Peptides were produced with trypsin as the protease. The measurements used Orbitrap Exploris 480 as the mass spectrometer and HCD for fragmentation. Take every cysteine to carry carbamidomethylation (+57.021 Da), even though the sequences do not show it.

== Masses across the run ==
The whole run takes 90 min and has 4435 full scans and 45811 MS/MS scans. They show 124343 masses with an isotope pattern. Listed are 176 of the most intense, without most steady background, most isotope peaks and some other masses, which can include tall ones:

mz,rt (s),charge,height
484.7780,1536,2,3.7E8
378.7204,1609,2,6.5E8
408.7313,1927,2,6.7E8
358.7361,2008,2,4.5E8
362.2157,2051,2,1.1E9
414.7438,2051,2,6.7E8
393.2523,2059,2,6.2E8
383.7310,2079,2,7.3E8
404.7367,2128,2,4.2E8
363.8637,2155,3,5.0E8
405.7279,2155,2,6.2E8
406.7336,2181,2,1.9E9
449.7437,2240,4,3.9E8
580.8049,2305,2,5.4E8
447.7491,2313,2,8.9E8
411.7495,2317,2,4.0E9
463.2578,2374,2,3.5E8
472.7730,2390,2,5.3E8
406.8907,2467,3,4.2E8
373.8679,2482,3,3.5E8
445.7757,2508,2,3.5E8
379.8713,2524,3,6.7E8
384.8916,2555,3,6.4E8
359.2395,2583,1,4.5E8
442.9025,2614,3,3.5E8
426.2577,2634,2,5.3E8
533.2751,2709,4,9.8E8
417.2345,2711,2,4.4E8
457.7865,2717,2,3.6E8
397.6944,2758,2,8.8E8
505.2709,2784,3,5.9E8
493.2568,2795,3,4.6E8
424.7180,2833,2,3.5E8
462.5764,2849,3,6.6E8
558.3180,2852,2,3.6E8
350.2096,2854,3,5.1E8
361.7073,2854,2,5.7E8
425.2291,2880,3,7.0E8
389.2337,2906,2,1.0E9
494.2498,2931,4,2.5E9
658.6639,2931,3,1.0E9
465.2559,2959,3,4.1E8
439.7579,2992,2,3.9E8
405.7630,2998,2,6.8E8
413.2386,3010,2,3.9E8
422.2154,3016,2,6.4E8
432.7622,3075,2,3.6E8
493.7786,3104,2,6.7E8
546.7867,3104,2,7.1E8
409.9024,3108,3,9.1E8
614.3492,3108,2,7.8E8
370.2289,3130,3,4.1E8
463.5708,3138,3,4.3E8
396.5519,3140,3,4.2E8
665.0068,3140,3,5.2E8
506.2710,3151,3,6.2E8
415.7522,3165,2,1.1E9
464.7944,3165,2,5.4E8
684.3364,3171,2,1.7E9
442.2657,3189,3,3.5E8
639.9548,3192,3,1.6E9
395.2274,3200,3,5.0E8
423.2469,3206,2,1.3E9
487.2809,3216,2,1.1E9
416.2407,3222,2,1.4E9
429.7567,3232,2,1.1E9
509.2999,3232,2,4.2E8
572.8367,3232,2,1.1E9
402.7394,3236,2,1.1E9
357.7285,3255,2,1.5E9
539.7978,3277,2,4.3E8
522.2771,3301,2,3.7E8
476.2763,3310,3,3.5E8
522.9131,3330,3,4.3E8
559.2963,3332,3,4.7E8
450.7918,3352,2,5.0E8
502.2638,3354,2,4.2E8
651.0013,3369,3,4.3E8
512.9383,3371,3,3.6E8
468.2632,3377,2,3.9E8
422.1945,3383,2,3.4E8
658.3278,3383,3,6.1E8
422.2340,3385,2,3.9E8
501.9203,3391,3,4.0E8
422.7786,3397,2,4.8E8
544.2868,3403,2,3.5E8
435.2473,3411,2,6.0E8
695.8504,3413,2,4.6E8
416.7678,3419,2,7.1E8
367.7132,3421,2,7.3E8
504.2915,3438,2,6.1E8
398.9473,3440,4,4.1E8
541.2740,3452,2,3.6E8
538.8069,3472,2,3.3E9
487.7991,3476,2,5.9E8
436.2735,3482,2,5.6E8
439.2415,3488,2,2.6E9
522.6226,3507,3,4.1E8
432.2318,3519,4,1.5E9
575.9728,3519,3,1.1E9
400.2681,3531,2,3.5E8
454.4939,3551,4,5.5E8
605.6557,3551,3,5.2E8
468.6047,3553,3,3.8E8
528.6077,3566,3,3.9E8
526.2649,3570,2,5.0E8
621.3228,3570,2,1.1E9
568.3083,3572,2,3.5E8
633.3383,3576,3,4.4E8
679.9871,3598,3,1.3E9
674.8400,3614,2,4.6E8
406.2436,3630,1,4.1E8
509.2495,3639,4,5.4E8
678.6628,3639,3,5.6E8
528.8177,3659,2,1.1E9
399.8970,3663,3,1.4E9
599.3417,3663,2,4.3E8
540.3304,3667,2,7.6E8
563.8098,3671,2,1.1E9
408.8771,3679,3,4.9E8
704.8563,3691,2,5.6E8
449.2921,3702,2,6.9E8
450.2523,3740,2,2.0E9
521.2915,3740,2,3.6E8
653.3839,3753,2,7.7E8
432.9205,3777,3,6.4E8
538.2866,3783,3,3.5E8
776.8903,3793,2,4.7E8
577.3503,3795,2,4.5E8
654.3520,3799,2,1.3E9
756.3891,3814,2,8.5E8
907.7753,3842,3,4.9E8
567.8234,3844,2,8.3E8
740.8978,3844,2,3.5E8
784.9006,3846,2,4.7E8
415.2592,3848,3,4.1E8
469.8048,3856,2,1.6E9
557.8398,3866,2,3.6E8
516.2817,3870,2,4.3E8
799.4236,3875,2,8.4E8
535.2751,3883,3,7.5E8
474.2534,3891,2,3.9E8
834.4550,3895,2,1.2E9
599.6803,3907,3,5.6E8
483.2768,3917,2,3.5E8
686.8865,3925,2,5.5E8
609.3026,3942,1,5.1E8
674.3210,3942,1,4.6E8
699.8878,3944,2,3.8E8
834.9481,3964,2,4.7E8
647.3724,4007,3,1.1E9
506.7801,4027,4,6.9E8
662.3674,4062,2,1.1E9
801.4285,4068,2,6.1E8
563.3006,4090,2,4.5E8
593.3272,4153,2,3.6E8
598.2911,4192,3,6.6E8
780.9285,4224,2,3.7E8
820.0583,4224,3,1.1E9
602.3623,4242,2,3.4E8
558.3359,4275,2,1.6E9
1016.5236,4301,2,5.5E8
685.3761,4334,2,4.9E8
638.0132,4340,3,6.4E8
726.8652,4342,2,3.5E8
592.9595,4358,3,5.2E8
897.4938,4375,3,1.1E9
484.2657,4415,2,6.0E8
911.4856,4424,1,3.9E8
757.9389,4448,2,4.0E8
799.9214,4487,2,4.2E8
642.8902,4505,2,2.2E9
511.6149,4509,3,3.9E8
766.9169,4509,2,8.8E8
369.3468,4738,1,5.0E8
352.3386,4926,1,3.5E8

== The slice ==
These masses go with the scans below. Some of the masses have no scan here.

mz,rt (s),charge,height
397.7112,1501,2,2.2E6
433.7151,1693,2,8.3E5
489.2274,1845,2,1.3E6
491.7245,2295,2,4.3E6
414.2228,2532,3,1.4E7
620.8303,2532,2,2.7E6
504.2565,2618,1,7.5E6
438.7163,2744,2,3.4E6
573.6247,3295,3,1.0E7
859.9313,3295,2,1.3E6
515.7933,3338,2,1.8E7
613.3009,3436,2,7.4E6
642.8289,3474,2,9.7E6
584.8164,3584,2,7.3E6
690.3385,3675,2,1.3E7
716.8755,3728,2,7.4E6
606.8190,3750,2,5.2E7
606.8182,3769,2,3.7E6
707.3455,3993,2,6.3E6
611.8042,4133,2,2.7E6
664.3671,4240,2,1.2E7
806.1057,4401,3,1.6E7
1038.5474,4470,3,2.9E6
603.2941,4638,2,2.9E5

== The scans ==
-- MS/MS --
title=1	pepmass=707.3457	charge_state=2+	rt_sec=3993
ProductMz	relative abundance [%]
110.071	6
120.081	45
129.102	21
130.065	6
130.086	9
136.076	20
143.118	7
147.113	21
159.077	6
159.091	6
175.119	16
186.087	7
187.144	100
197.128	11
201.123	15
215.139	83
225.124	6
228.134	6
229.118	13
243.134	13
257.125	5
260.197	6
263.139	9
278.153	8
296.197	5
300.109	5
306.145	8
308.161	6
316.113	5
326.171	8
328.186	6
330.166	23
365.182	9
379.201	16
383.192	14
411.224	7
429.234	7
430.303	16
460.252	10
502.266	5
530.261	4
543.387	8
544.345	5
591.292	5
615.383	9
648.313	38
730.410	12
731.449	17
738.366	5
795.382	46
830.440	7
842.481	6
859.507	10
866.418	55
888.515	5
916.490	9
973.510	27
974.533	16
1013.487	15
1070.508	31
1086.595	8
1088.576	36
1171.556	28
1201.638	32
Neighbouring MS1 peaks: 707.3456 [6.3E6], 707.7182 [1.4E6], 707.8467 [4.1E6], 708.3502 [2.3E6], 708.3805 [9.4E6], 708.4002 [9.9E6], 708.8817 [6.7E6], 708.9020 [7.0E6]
Fragment assignments: {"F immonium": 120.081, "int(TG)": 159.077, "y1": 175.119, "int(VE-CO)": 201.123, "a2": 215.139, "b2-H2O": 225.124, "int(VE)": 229.118, "b2": 243.134, "int(TGF)": 306.145, "b3-H2O": 326.171, "b4-H2O": 383.192, "y4": 460.252, "b5-H2O": 530.261, "y5": 591.292, "y6": 648.313, "y7": 795.382, "y8": 866.418, "y9": 1013.487, "y10": 1070.508, "y11": 1171.556}
Top hit: ELTGFAFGMGVER
Confidence: almost certain, 99%

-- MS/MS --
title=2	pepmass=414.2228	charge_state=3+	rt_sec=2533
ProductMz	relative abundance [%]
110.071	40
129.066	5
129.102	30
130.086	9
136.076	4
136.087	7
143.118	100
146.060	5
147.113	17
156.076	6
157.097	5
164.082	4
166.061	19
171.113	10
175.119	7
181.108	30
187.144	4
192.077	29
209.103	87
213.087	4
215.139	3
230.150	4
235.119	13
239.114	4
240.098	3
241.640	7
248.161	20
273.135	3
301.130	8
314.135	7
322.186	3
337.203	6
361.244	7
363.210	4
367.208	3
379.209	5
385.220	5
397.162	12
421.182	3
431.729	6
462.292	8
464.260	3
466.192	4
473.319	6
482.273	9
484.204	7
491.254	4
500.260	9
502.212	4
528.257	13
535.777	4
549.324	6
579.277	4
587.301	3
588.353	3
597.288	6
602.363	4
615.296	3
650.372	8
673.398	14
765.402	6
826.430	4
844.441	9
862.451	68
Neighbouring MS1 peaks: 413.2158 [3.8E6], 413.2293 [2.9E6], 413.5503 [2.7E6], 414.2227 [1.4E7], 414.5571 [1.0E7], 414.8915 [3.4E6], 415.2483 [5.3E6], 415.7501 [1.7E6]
Fragment assignments: {"H immonium": 110.071, "y1-H2O": 129.102, "y1-NH3": 130.086, "a2": 143.118, "y1": 147.113, "b2": 171.113, "int(AH-CO)": 181.108, "int(TL-CO)": 187.144, "int(AH)": 209.103, "int(PD)": 213.087, "int(TL)": 215.139, "y2-H2O": 230.150, "int(HP)": 235.119, "y2": 248.161, "int(PDT)": 314.135, "int(LAH)": 322.186, "y3": 361.244, "b4": 379.209, "int(AHPD)": 421.182, "y8²⁺": 431.729, "y4": 462.292, "y9-H2O²⁺": 491.254, "y9²⁺": 500.260, "int(PDTST)": 502.212, "y10²⁺": 535.777, "y5": 549.324, "int(PDTSTL)": 615.296, "y6": 650.372, "y7": 765.402, "y8-H2O": 844.441, "y8": 862.451}
Top hit: GLAHPDTSTLTK
Confidence: almost certain, 99%

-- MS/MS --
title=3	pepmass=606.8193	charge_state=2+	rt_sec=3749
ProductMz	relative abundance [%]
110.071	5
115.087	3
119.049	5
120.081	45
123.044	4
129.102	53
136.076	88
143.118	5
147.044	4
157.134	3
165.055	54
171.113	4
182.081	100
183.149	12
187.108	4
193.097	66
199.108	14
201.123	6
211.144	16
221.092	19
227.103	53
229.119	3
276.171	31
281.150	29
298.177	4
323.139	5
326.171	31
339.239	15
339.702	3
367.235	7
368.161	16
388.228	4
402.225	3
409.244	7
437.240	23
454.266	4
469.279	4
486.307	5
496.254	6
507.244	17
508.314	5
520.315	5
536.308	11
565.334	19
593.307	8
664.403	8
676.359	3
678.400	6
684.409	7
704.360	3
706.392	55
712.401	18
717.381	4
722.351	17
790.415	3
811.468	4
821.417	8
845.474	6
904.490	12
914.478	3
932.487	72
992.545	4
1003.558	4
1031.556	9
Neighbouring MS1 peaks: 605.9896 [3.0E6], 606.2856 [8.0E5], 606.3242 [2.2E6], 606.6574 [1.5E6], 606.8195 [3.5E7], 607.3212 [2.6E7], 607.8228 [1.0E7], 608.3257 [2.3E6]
Fragment assignments: {"F immonium": 120.081, "Y immonium": 136.076, "y1": 182.081, "int(PL-CO)": 183.149, "a2": 193.097, "int(PE-CO)": 199.108, "int(EV-CO)": 201.123, "int(PL)": 211.144, "b2": 221.092, "int(PE)": 227.103, "int(EV)": 229.119, "int(FK)": 276.171, "y2": 281.150, "int(PEV)": 326.171, "int(KPL)": 339.239, "b3": 368.161, "b7²⁺": 402.225, "int(PLPE)": 437.240, "int(FKPL)": 486.307, "b4": 496.254, "y4": 507.244, "int(PLPEV)": 536.308, "b5": 593.307, "a6": 678.400, "b6": 706.392, "y6": 717.381, "y7": 845.474, "a8": 904.490, "b8-H2O": 914.478, "b8": 932.487, "y8": 992.545, "a9": 1003.558, "b9": 1031.556}
Top hit: GYFKPLPEVY
Confidence: almost certain, 99%

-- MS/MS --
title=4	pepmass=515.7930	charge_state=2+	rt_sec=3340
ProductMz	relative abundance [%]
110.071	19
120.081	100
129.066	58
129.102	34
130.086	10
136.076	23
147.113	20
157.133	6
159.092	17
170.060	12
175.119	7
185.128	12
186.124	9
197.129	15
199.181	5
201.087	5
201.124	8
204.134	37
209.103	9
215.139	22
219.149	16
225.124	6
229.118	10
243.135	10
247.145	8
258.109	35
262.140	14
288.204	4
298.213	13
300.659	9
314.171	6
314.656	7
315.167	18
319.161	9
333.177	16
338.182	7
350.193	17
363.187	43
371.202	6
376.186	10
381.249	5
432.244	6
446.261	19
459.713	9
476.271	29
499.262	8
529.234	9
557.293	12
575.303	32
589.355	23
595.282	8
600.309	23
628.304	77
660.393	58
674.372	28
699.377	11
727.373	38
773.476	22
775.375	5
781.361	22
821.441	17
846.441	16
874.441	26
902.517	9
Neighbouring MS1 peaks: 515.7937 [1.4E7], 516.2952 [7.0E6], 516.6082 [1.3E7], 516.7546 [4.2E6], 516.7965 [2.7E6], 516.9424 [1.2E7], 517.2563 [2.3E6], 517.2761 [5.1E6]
Fragment assignments: {"b2": 129.066, "y1-H2O": 129.102, "y1-NH3": 130.086, "y1": 147.113, "b3": 258.109, "y2": 262.140, "int(IAL)": 298.213, "int(AEI)": 314.171, "y3": 363.187, "y4": 476.271, "y5": 589.355, "y6": 660.393, "y7": 773.476, "y8": 902.517}
Top hit: GAEIALITDK
Confidence: almost certain, 99%
Further peaks fit a co-eluting peptide: VDRQEVFVELEGK, charge 3, m/z 516.61; its peaks: y2 204.134, y3 333.177, b3 371.202, y4 446.261, b4 499.262, y5 575.303, b5 628.304, y6 674.372, b6 727.373, y7 821.441, b7 874.441

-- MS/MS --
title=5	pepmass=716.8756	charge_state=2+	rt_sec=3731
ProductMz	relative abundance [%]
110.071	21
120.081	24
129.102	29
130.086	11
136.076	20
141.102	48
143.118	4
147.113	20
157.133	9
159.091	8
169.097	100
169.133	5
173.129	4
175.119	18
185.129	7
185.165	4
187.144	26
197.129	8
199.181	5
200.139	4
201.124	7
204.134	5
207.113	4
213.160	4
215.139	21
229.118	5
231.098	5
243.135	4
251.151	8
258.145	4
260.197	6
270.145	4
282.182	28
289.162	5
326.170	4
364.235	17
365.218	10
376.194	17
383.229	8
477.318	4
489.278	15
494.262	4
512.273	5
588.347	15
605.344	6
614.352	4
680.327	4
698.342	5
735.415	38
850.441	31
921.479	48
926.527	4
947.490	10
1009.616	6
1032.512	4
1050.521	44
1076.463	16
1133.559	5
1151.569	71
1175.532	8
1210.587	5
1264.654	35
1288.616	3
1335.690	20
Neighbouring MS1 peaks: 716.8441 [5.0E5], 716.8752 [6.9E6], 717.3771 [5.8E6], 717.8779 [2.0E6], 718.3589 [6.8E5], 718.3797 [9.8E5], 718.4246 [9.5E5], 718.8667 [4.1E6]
Fragment assignments: {"F immonium": 120.081, "a2": 141.102, "int(AL-CO)": 157.133, "b2": 169.097, "int(IS-CO)": 173.129, "y1": 175.119, "int(AL)": 185.129, "int(VI-CO)": 185.165, "int(LT-CO)": 187.144, "int(LT-H2O)": 197.129, "int(IS)": 201.124, "int(VI)": 213.160, "int(LT)": 215.139, "int(TE)": 231.098, "int(ISG)": 258.145, "b3": 282.182, "y3": 289.162, "b4-H2O": 365.218, "y4": 376.194, "b4": 383.229, "y5": 489.278, "b5-H2O": 494.262, "b5": 512.273, "y6": 588.347, "b7-H2O": 680.327, "b7": 698.342, "y7": 735.415, "y8": 850.441, "y9": 921.479, "y10-H2O": 1032.512, "y10": 1050.521, "y11-H2O": 1133.559, "y11": 1151.569, "y12": 1264.654, "y13": 1335.690}
Top hit: PALTEADFVISGGR
Confidence: almost certain, 99%

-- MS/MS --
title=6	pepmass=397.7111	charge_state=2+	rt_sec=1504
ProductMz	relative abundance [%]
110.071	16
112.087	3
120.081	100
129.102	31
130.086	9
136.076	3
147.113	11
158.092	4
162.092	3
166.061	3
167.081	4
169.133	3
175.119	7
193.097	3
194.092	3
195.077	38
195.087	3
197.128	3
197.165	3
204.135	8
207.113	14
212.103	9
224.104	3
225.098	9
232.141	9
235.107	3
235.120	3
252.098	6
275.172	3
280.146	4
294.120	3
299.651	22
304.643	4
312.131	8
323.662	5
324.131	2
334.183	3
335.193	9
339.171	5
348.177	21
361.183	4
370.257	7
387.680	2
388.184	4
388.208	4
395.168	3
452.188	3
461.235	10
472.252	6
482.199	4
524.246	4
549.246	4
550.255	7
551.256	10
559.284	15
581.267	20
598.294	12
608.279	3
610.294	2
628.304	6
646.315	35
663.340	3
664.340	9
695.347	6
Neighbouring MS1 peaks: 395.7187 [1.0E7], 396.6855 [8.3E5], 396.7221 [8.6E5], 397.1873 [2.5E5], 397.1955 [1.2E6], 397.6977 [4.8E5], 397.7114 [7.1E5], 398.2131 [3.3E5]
Fragment assignments: {"H immonium": 110.071, "y1-H2O": 129.102, "y1-NH3": 130.086, "y1": 147.113, "a2": 169.133, "b2": 197.128, "y2": 204.135, "y3": 275.172, "y6²⁺": 299.651, "int(HGE)": 324.131, "y7-H2O²⁺": 339.171, "y7²⁺": 348.177, "int(HGEA)": 395.168, "y5": 461.235, "y6-NH3": 581.267, "y6": 598.294, "y7": 695.347}
Top hit: VPHGEAGK
Confidence: almost certain, 99%

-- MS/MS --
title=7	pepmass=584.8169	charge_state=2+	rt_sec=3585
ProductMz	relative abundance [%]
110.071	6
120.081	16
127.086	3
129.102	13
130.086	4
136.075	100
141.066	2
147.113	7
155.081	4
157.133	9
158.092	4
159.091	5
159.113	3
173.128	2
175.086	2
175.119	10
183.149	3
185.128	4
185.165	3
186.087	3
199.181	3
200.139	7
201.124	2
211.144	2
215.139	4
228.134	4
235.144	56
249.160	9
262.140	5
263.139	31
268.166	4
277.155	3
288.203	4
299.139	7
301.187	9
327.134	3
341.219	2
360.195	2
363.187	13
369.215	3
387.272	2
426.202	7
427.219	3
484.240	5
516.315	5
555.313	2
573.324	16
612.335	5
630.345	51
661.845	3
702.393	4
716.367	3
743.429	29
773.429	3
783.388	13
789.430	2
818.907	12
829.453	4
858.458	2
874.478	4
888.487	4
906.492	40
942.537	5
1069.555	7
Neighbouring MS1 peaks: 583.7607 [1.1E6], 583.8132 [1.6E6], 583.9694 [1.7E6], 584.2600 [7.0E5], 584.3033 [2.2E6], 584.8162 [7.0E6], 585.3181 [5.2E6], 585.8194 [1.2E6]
Fragment assignments: {"int(GP-CO)": 127.086, "y1-H2O": 129.102, "y1-NH3": 130.086, "Y immonium": 136.075, "y1": 147.113, "int(GP)": 155.081, "int(PL-CO)": 183.149, "int(PL)": 211.144, "int(LT)": 215.139, "a2": 235.144, "int(YL-CO)": 249.160, "y2": 262.140, "b2": 263.139, "int(LGP)": 268.166, "int(YL)": 277.155, "int(YY-CO)": 299.139, "int(YY)": 327.134, "y3": 363.187, "int(GPLT)": 369.215, "b3": 426.202, "int(PLTD)": 427.219, "y5-H2O": 555.313, "y5": 573.324, "y6-H2O": 612.335, "y6": 630.345, "y7": 743.429, "y8-H2O": 888.487, "y8": 906.492, "y9": 1069.555}
Top hit: VYYLGPLTDK
Confidence: almost certain, 99%
Further peaks fit a co-eluting peptide: LAGADRYETAWEIVR, charge 3, m/z 583.97; its peaks: y1 175.119, b2 185.128, y3 387.272, y4 516.315, y5 702.393, y6 773.429, y7 874.478

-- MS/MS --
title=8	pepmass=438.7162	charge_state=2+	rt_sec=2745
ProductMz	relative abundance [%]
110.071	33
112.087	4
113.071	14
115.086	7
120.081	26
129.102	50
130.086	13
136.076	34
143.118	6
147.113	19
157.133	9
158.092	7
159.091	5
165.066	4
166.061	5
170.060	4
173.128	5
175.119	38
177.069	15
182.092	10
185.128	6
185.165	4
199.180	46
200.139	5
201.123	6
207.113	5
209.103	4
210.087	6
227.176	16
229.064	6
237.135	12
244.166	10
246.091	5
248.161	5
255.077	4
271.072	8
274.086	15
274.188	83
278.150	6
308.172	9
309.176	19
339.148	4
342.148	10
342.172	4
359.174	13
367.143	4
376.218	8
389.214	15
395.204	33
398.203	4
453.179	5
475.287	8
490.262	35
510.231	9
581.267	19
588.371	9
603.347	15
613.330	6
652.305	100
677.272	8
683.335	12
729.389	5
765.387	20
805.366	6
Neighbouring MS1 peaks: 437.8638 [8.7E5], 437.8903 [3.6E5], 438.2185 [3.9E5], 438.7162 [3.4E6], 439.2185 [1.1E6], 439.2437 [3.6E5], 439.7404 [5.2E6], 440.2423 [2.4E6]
Fragment assignments: none made
Top hit: unknown

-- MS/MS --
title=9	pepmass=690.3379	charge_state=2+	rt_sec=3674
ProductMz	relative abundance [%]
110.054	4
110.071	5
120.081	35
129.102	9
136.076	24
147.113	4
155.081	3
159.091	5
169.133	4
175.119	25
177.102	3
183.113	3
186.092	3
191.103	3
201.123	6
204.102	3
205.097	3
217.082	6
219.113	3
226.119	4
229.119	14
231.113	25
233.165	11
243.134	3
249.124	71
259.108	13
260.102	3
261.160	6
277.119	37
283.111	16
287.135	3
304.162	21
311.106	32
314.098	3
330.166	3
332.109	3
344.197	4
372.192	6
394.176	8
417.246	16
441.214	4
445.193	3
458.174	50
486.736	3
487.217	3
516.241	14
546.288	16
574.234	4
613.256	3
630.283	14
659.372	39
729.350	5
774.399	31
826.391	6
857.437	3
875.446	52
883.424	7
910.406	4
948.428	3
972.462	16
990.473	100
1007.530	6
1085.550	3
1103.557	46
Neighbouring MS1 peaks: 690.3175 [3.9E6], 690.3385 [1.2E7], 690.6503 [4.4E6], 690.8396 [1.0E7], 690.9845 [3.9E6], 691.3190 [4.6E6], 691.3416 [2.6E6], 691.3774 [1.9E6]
Fragment assignments: {"F immonium": 120.081, "y1": 175.119, "int(ID-CO)": 201.123, "int(DT)": 217.082, "int(ID)": 229.119, "int(FI-CO)": 233.165, "int(LE)": 243.134, "a2": 249.124, "b2-H2O": 259.108, "int(FI)": 261.160, "b2": 277.119, "y2-NH3": 287.135, "y2": 304.162, "int(DTD-H2O)": 314.098, "int(IDT)": 330.166, "int(DTD)": 332.109, "b3-H2O": 372.192, "y3": 417.246, "int(IDTD)": 445.193, "y8-H2O²⁺": 486.736, "b4-H2O": 487.217, "y4": 546.288, "y5": 659.372, "y6": 774.399, "y7-H2O": 857.437, "y7": 875.446, "y8-H2O": 972.462, "y8": 990.473, "y9-H2O": 1085.550, "y9": 1103.557}
Top hit: EFIDTDLEIER
Confidence: almost certain, 99%
Further peaks fit a co-eluting peptide: KFDEWFGYNGPVNPDER, charge 3, m/z 690.65; its peaks: y4 516.241, y5 630.283, y6 729.350, y8 883.424, b7 910.406

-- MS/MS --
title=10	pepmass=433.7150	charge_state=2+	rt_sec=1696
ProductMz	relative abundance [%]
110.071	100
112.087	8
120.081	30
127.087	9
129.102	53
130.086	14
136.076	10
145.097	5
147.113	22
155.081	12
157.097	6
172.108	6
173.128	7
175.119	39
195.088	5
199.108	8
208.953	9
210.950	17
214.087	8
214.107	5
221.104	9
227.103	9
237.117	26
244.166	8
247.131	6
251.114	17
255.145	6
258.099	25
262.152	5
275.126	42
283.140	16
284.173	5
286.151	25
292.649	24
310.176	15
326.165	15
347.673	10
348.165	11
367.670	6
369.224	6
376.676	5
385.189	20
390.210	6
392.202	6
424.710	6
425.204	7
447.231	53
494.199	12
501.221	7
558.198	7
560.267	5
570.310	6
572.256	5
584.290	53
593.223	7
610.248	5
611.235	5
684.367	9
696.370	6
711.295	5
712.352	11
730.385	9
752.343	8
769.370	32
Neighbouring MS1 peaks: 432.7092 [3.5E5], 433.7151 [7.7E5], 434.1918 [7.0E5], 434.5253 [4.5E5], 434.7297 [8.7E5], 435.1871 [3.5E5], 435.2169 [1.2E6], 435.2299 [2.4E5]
Fragment assignments: {"H immonium": 110.071, "R-NH3 immonium": 112.087, "a2": 127.087, "b2": 155.081, "y1": 175.119, "int(HG)": 195.088, "a3": 255.145, "y2": 262.152, "b3": 283.140, "y5²⁺": 292.649, "y6-H2O²⁺": 347.673, "y6-NH3²⁺": 348.165, "y7-NH3²⁺": 376.676, "y7²⁺": 385.189, "y3": 390.210, "precursor-H2O²⁺": 424.710, "precursor-NH3²⁺": 425.204, "y4": 447.231, "y5": 584.290, "y6": 712.352, "y7-NH3": 752.343, "y7": 769.370}
Top hit: PGQHGQSR
Confidence: almost certain, 99%

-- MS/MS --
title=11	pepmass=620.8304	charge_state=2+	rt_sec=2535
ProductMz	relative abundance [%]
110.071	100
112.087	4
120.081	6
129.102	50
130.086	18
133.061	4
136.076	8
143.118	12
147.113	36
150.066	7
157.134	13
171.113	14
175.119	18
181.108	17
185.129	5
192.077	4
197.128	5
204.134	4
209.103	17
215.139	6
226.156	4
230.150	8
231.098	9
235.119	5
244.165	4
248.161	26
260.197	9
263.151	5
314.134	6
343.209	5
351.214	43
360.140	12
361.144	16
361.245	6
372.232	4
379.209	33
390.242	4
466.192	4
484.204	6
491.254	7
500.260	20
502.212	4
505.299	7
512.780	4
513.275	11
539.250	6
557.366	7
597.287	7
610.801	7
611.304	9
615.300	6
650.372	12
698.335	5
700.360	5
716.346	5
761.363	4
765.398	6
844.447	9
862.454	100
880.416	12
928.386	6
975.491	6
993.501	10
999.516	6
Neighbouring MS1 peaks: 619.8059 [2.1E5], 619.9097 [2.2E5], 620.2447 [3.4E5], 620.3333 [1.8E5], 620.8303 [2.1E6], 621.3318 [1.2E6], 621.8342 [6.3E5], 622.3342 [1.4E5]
Same neutral mass as scan 2, in a different charge state and at about the same time. Shared peaks include scan 2's b4, y1, y2, y3, y6, y7, y8 and y9²⁺.
Fragment assignments: {"H immonium": 110.071, "y1-H2O": 129.102, "y1-NH3": 130.086, "a2": 143.118, "y1": 147.113, "int(LA-CO)": 157.134, "b2": 171.113, "int(AH-CO)": 181.108, "int(LA)": 185.129, "int(TL-H2O)": 197.128, "int(AH)": 209.103, "int(TL)": 215.139, "y2-H2O": 230.150, "int(HP)": 235.119, "y2": 248.161, "int(PDT)": 314.134, "a4": 351.214, "y3": 361.245, "b4": 379.209, "y9-H2O²⁺": 491.254, "y9²⁺": 500.260, "int(PDTST)": 502.212, "int(PDTSTL)": 615.300, "y6": 650.372, "b8-H2O": 761.363, "y7": 765.398, "y8-H2O": 844.447, "y8": 862.454, "b9": 880.416, "b10-H2O": 975.491, "b10": 993.501, "y9": 999.516}
Top hit: GLAHPDTSTLTK
Confidence: almost certain, 99%

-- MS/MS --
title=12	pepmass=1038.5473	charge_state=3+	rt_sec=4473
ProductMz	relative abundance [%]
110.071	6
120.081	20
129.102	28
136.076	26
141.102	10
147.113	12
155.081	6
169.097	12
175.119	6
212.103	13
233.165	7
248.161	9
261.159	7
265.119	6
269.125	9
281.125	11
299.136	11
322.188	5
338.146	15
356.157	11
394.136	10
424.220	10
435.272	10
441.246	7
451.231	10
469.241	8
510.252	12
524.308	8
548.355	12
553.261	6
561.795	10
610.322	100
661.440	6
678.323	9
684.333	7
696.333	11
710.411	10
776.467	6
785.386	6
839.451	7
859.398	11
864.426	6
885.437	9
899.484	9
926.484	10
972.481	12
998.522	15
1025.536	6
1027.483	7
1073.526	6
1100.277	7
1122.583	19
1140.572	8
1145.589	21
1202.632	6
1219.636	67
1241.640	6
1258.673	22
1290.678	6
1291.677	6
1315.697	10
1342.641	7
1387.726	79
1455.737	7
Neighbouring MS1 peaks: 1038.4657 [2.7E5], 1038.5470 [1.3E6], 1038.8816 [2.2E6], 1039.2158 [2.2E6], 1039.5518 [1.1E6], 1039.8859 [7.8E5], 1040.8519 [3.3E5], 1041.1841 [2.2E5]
Fragment assignments: {"F immonium": 120.081, "y1-H2O": 129.102, "Y immonium": 136.076, "int(PA-CO)": 141.102, "y1": 147.113, "int(GP)": 155.081, "int(PA)": 169.097, "int(PN)": 212.103, "int(LF-CO)": 233.165, "y2": 248.161, "int(LF)": 261.159, "int(YT)": 265.119, "int(GPN)": 269.125, "int(PNS-H2O)": 281.125, "int(PNS)": 299.136, "int(GPNS)": 356.157, "y4": 524.308, "y9²⁺": 561.795, "y10²⁺": 610.322, "int(PAPPWE)": 678.323, "int(PPWESV)": 696.333, "y6": 710.411, "y7": 839.451, "b7": 885.437, "b8": 998.522, "y8": 1025.536, "y9": 1122.583, "b9": 1145.589, "y10": 1219.636, "b10-NH3": 1241.640, "b10": 1258.673, "y11": 1290.678, "y11 M+1": 1291.677, "b11": 1315.697, "y12": 1387.726}
Top hit: LKSEYTYLFIGPNSLPAPPWESVYLTK
Confidence: almost certain, 99%

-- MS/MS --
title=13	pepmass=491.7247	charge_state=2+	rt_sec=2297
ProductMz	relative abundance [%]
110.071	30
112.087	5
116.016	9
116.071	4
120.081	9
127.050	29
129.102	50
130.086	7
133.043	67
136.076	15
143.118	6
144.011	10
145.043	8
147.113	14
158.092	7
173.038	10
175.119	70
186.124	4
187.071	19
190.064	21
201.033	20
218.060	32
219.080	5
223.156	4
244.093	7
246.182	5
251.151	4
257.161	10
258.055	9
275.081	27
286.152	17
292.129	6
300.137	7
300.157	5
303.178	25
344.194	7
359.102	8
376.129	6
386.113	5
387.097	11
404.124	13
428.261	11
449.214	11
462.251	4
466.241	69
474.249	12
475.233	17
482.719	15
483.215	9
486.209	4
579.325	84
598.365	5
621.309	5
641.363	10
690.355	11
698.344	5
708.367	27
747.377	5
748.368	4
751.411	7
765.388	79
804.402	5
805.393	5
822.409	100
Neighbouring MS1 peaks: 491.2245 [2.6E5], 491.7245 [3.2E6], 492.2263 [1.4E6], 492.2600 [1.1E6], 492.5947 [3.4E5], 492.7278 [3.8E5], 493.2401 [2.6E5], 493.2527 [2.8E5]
Fragment assignments: {"R-NH3 immonium": 112.087, "a1": 133.043, "Y immonium": 136.076, "y1-NH3": 158.092, "y1": 175.119, "int(GE)": 187.071, "a2": 190.064, "b2": 218.060, "int(GGE)": 244.093, "b3": 275.081, "y2-NH3": 286.152, "int(YQ)": 292.129, "int(GEL)": 300.157, "y2": 303.178, "a4": 376.129, "b4-H2O": 386.113, "b4": 404.124, "y3-NH3": 449.214, "y3": 466.241, "precursor-H2O²⁺": 482.719, "precursor-NH3²⁺": 483.215, "y4": 579.325, "y5-H2O": 690.355, "y5": 708.367, "y6-H2O": 747.377, "y6-NH3": 748.368, "y6": 765.388, "y7-H2O": 804.402, "y7": 822.409}
Top hit: CGGELYQR
Confidence: almost certain, 99%

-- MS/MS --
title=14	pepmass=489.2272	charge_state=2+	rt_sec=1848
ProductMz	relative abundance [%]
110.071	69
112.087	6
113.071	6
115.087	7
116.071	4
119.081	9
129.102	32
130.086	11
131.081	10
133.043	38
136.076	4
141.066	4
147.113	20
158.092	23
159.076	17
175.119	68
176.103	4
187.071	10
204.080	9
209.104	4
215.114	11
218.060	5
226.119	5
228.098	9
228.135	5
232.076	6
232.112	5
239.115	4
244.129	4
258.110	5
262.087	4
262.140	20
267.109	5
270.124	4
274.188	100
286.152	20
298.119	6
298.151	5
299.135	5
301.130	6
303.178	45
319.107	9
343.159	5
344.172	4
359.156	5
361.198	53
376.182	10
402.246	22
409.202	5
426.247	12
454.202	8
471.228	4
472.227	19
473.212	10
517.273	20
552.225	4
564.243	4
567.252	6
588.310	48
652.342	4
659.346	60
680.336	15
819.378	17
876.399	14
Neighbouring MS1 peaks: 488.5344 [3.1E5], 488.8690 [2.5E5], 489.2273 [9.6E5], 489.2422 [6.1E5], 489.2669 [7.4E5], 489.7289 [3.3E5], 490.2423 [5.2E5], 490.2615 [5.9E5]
Fragment assignments: {"R-NH3 immonium": 112.087, "a2": 131.081, "C(cam) immonium": 133.043, "b2-H2O": 141.066, "y1-NH3": 158.092, "b2": 159.076, "y1": 175.119, "int(AAD)": 258.110, "y2-NH3": 286.152, "y2": 303.178, "b3": 319.107, "int(DVQ)": 343.159, "y3": 402.246, "y4": 517.273, "y5": 588.310, "y6": 659.346, "y7": 819.378, "y8": 876.399}
Top hit: TGCAADVQR
Confidence: almost certain, 99%

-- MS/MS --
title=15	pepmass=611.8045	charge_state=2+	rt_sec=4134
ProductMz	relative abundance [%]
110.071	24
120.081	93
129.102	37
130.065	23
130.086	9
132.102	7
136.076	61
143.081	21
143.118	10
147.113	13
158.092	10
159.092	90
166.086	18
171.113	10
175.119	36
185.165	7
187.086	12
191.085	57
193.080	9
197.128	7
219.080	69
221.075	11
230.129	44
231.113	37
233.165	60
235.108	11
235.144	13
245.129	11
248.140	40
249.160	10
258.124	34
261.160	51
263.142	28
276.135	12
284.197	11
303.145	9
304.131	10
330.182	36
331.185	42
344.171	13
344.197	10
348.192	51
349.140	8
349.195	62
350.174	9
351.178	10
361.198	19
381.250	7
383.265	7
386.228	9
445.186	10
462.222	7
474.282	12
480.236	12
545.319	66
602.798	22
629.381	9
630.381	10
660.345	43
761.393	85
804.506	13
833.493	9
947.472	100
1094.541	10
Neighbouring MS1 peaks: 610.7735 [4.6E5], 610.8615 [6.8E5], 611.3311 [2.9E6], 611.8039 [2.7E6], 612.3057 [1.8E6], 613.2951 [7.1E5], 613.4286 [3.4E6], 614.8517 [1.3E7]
Fragment assignments: {"F immonium": 120.081, "y1-NH3": 158.092, "W immonium": 159.092, "y1": 175.119, "a2": 248.140, "b2-H2O": 258.124, "b2": 276.135, "y2-NH3": 344.171, "y2": 361.198, "b3-NH3": 445.186, "y3": 474.282, "y4": 545.319, "precursor-H2O²⁺": 602.798, "y5": 660.345, "y6": 761.393, "y7": 947.472, "y8": 1094.541}
Top hit: QFWTDAIWR
Confidence: almost certain, 99%

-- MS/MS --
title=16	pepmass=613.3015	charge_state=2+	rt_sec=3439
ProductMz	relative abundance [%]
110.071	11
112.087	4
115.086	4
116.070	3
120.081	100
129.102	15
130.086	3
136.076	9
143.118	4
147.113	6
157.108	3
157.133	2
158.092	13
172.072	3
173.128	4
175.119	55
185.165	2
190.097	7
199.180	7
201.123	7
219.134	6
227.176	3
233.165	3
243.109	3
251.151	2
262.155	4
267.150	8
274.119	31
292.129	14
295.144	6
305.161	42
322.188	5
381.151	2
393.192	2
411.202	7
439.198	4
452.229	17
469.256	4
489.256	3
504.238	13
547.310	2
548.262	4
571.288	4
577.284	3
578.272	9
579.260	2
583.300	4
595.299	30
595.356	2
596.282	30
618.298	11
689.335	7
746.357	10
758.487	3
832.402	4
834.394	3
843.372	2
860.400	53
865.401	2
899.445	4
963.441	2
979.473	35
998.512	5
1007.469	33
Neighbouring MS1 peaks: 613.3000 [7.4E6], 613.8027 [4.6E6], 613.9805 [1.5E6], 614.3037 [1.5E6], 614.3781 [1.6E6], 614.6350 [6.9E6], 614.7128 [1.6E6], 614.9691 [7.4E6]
Fragment assignments: {"R-NH3 immonium": 112.087, "F immonium": 120.081, "y2-H2O": 201.123, "y2": 219.134, "int(AGN)": 243.109, "b4": 489.256, "b9²⁺": 504.238, "b5": 618.298, "b6": 689.335, "b7": 746.357, "a8": 832.402, "b8-NH3": 843.372, "b8": 860.400, "a9": 979.473, "b9": 1007.469}
Top hit: RGQFEAGNFLS
Confidence: almost certain, 99%

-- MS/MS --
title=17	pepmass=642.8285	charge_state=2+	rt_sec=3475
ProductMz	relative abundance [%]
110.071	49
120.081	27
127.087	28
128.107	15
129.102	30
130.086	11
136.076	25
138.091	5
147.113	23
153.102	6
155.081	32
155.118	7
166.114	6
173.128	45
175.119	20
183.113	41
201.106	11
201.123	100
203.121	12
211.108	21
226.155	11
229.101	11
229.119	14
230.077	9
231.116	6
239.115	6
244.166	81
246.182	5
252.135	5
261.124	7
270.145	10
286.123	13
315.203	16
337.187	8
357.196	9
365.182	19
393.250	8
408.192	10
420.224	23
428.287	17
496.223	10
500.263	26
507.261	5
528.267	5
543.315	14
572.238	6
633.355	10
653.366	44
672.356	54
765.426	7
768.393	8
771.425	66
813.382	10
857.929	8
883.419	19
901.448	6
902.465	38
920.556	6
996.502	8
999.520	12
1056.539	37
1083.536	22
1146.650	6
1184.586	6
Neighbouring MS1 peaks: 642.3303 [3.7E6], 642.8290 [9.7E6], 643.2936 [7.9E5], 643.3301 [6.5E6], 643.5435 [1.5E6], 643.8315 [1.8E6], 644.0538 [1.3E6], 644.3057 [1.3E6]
Fragment assignments: {"int(GP-CO)": 127.087, "y1-H2O": 129.102, "y1-NH3": 130.086, "y1": 147.113, "int(GP)": 155.081, "int(PM-CO)": 201.106, "a2": 201.123, "int(MV-CO)": 203.121, "b2-H2O": 211.108, "y2-H2O": 226.155, "int(PM)": 229.101, "b2": 229.119, "int(MV)": 231.116, "y2": 244.166, "int(GPM)": 286.123, "y3": 315.203, "b4-H2O": 365.182, "y4": 428.287, "b5-H2O": 496.223, "y9²⁺": 500.263, "y5": 543.315, "int(PMVED)": 572.238, "y6": 672.356, "y7": 771.425, "y8": 902.465, "y9": 999.520, "y10": 1056.539}
Top hit: EVGPMVEDLAPK
Confidence: almost certain, 99%

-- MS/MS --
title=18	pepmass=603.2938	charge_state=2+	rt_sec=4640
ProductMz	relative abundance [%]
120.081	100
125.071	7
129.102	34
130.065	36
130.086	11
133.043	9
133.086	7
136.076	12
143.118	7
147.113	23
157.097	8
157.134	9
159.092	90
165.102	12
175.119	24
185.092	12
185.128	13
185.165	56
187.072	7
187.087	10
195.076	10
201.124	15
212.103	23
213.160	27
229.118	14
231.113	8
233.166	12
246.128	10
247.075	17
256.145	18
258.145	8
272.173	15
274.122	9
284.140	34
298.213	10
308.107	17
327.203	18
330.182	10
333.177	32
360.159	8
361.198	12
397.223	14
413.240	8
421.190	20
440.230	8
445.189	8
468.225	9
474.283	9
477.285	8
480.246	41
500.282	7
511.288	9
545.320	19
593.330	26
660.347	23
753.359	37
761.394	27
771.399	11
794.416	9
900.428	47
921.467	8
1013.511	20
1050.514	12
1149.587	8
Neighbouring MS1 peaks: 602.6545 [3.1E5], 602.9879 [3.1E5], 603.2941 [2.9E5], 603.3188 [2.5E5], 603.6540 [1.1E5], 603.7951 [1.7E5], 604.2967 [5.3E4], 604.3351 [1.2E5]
Compared with scan 15, this peptide measures about 17.02 Da lighter. The peaks in common include that scan's y1, y2, y3, y4, y5 and y6.
Fragment assignments: {"F immonium": 120.081, "W immonium": 159.092, "y1": 175.119, "a2": 231.113, "y2": 361.198, "b3": 445.189, "y3": 474.283, "y4": 545.320, "y5": 660.347, "y6": 761.394}
Top hit: (-17.03)-QFWTDAIWR
Confidence: almost certain, 98%
Further peaks fit a co-eluting peptide: MDLLALVETDLDAMKK, charge 3, m/z 602.65; its peaks: y1 147.113, b2 247.075, b3 360.159, y4 477.285, y8 921.467, y9 1050.514, y10 1149.587

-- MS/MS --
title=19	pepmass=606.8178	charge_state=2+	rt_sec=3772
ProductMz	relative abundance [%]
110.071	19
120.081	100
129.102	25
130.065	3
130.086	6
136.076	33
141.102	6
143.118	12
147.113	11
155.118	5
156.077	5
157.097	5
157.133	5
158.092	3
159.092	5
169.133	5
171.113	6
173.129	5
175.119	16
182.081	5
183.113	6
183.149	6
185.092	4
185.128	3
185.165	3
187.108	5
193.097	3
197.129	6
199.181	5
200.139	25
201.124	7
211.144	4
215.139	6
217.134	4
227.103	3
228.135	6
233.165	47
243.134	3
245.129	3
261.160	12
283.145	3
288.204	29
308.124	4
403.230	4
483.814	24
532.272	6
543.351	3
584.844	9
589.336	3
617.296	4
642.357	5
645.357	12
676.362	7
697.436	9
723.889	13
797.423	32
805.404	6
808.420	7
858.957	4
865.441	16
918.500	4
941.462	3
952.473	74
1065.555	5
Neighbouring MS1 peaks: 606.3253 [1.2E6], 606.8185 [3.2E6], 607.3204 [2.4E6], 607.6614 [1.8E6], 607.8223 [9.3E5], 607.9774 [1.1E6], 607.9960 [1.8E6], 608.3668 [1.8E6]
Fragment assignments: {"F immonium": 120.081, "Y immonium": 136.076, "y1-NH3": 158.092, "int(LS-CO)": 173.129, "y1": 175.119, "int(LS-H2O)": 183.113, "int(LS)": 201.124, "int(IE-CO)": 215.139, "a2": 233.165, "int(IE)": 243.134, "b2": 261.160, "y2": 288.204, "int(SGY)": 308.124, "y3": 403.230, "y4": 532.272, "y5": 645.357, "y6": 808.420, "y7": 865.441, "y8": 952.473, "y9": 1065.555}
Top hit: FLSGYIEDLR
Confidence: almost certain, 99%

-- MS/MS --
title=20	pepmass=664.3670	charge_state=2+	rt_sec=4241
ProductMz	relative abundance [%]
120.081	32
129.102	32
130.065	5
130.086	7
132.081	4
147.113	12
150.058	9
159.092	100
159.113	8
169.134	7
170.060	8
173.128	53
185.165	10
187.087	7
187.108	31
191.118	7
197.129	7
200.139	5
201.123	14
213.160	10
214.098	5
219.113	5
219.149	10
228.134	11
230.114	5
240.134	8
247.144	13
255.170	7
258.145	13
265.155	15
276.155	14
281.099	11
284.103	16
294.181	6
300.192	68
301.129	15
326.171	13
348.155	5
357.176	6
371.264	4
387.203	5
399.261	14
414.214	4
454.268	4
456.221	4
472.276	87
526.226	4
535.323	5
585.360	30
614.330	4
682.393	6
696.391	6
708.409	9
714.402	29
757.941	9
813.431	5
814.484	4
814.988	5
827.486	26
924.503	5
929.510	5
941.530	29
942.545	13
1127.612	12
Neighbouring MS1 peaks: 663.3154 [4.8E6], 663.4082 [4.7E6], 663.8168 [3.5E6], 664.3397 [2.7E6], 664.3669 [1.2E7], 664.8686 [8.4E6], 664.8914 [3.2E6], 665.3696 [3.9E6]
Fragment assignments: {"y1-H2O": 129.102, "y1-NH3": 130.086, "y1": 147.113, "W immonium": 159.092, "int(PV-CO)": 169.134, "a2": 173.128, "int(PV)": 197.129, "int(NL-CO)": 200.139, "b2": 201.123, "int(NL)": 228.134, "y2-H2O": 258.145, "y2": 276.155, "int(WN)": 301.129, "int(PVE)": 326.171, "int(NLE)": 357.176, "b3": 387.203, "int(LWN)": 414.214, "y4-H2O": 454.268, "y4": 472.276, "y5": 585.360, "b5": 614.330, "y6-H2O": 696.391, "y6": 714.402, "y7": 827.486, "y8-NH3": 924.503, "y8": 941.530, "y9": 1127.612}
Top hit: SLWNLELPVEK
Confidence: almost certain, 99%

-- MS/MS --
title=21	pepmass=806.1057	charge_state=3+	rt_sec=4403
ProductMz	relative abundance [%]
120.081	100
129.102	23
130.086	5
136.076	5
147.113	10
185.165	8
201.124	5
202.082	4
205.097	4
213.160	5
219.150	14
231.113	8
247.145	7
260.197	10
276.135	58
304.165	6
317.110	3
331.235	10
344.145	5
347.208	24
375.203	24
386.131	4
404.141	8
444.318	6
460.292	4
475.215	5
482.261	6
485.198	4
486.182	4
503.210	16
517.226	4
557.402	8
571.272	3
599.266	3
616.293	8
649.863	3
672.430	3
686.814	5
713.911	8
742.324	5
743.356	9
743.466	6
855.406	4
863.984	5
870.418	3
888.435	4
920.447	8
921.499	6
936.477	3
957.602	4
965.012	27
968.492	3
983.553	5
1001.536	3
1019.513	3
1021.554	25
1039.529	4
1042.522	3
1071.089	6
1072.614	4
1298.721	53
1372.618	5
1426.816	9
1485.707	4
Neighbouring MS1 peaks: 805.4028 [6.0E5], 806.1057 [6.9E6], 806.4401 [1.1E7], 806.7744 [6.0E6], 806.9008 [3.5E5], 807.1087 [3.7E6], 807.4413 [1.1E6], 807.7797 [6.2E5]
Fragment assignments: {"F immonium": 120.081, "y1-H2O": 129.102, "y1-NH3": 130.086, "y1": 147.113, "int(VI-CO)": 185.165, "int(IS)": 201.124, "int(SN)": 202.082, "int(GF)": 205.097, "int(VI)": 213.160, "int(FV-CO)": 219.150, "int(FV)": 247.145, "y2": 260.197, "b3": 276.135, "int(GFV)": 304.165, "int(DSN)": 317.110, "y3": 331.235, "a4": 347.208, "b4": 375.203, "int(SDSN)": 404.141, "y4": 444.318, "y5": 557.402, "y12²⁺": 649.863, "y6": 672.430, "y13²⁺": 713.911, "y7": 743.466, "y16²⁺": 863.984, "y17²⁺": 921.499, "y9": 957.602, "y18²⁺": 965.012, "y19²⁺": 1021.554, "y20²⁺": 1071.089, "y12": 1298.721, "y13": 1426.816}
Top hit: AGFVISDSNVKPEDTLADILALK
Confidence: almost certain, 99%

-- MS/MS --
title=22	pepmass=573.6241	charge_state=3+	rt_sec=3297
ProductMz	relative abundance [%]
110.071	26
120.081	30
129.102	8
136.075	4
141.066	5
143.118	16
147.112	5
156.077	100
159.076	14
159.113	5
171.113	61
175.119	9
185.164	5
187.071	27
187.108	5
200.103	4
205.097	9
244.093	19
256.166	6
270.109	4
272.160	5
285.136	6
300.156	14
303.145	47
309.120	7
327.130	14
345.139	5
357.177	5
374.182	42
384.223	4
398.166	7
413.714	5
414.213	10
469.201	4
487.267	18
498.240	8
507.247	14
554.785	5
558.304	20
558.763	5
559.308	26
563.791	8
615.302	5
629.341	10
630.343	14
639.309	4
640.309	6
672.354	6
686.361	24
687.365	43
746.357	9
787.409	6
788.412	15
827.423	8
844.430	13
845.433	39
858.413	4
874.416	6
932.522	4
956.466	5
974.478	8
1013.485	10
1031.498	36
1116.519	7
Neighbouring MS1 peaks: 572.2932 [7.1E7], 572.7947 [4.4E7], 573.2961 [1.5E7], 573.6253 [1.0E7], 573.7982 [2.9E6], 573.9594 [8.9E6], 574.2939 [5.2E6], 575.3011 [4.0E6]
Fragment assignments: {"H immonium": 110.071, "F immonium": 120.081, "Y immonium": 136.075, "y1": 175.119, "b2": 205.097, "y9²⁺": 558.763, "y10²⁺": 615.302, "y6": 746.357, "y7": 874.416, "y9": 1116.519}
Top hit: FGVSVLNQQGHDYVR
Confidence: highly likely, 90%

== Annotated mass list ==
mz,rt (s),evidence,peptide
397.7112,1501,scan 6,VPHGEAGK
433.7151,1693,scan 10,PGQHGQSR
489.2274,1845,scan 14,TGCAADVQR
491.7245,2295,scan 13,CGGELYQR
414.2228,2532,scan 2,GLAHPDTSTLTK
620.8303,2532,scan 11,GLAHPDTSTLTK
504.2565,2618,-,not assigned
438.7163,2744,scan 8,not assigned
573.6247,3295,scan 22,FGVSVLNQQGHDYVR
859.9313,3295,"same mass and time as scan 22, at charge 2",FGVSVLNQQGHDYVR
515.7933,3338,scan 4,GAEIALITDK
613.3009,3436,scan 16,RGQFEAGNFLS
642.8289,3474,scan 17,EVGPMVEDLAPK
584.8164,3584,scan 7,VYYLGPLTDK
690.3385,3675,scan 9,EFIDTDLEIER
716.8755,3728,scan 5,PALTEADFVISGGR
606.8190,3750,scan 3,GYFKPLPEVY
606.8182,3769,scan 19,FLSGYIEDLR
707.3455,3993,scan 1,ELTGFAFGMGVER
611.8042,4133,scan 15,QFWTDAIWR
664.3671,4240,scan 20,SLWNLELPVEK
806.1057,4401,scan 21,AGFVISDSNVKPEDTLADILALK
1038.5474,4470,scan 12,LKSEYTYLFIGPNSLPAPPWESVYLTK
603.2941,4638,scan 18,(-17.03)-QFWTDAIWR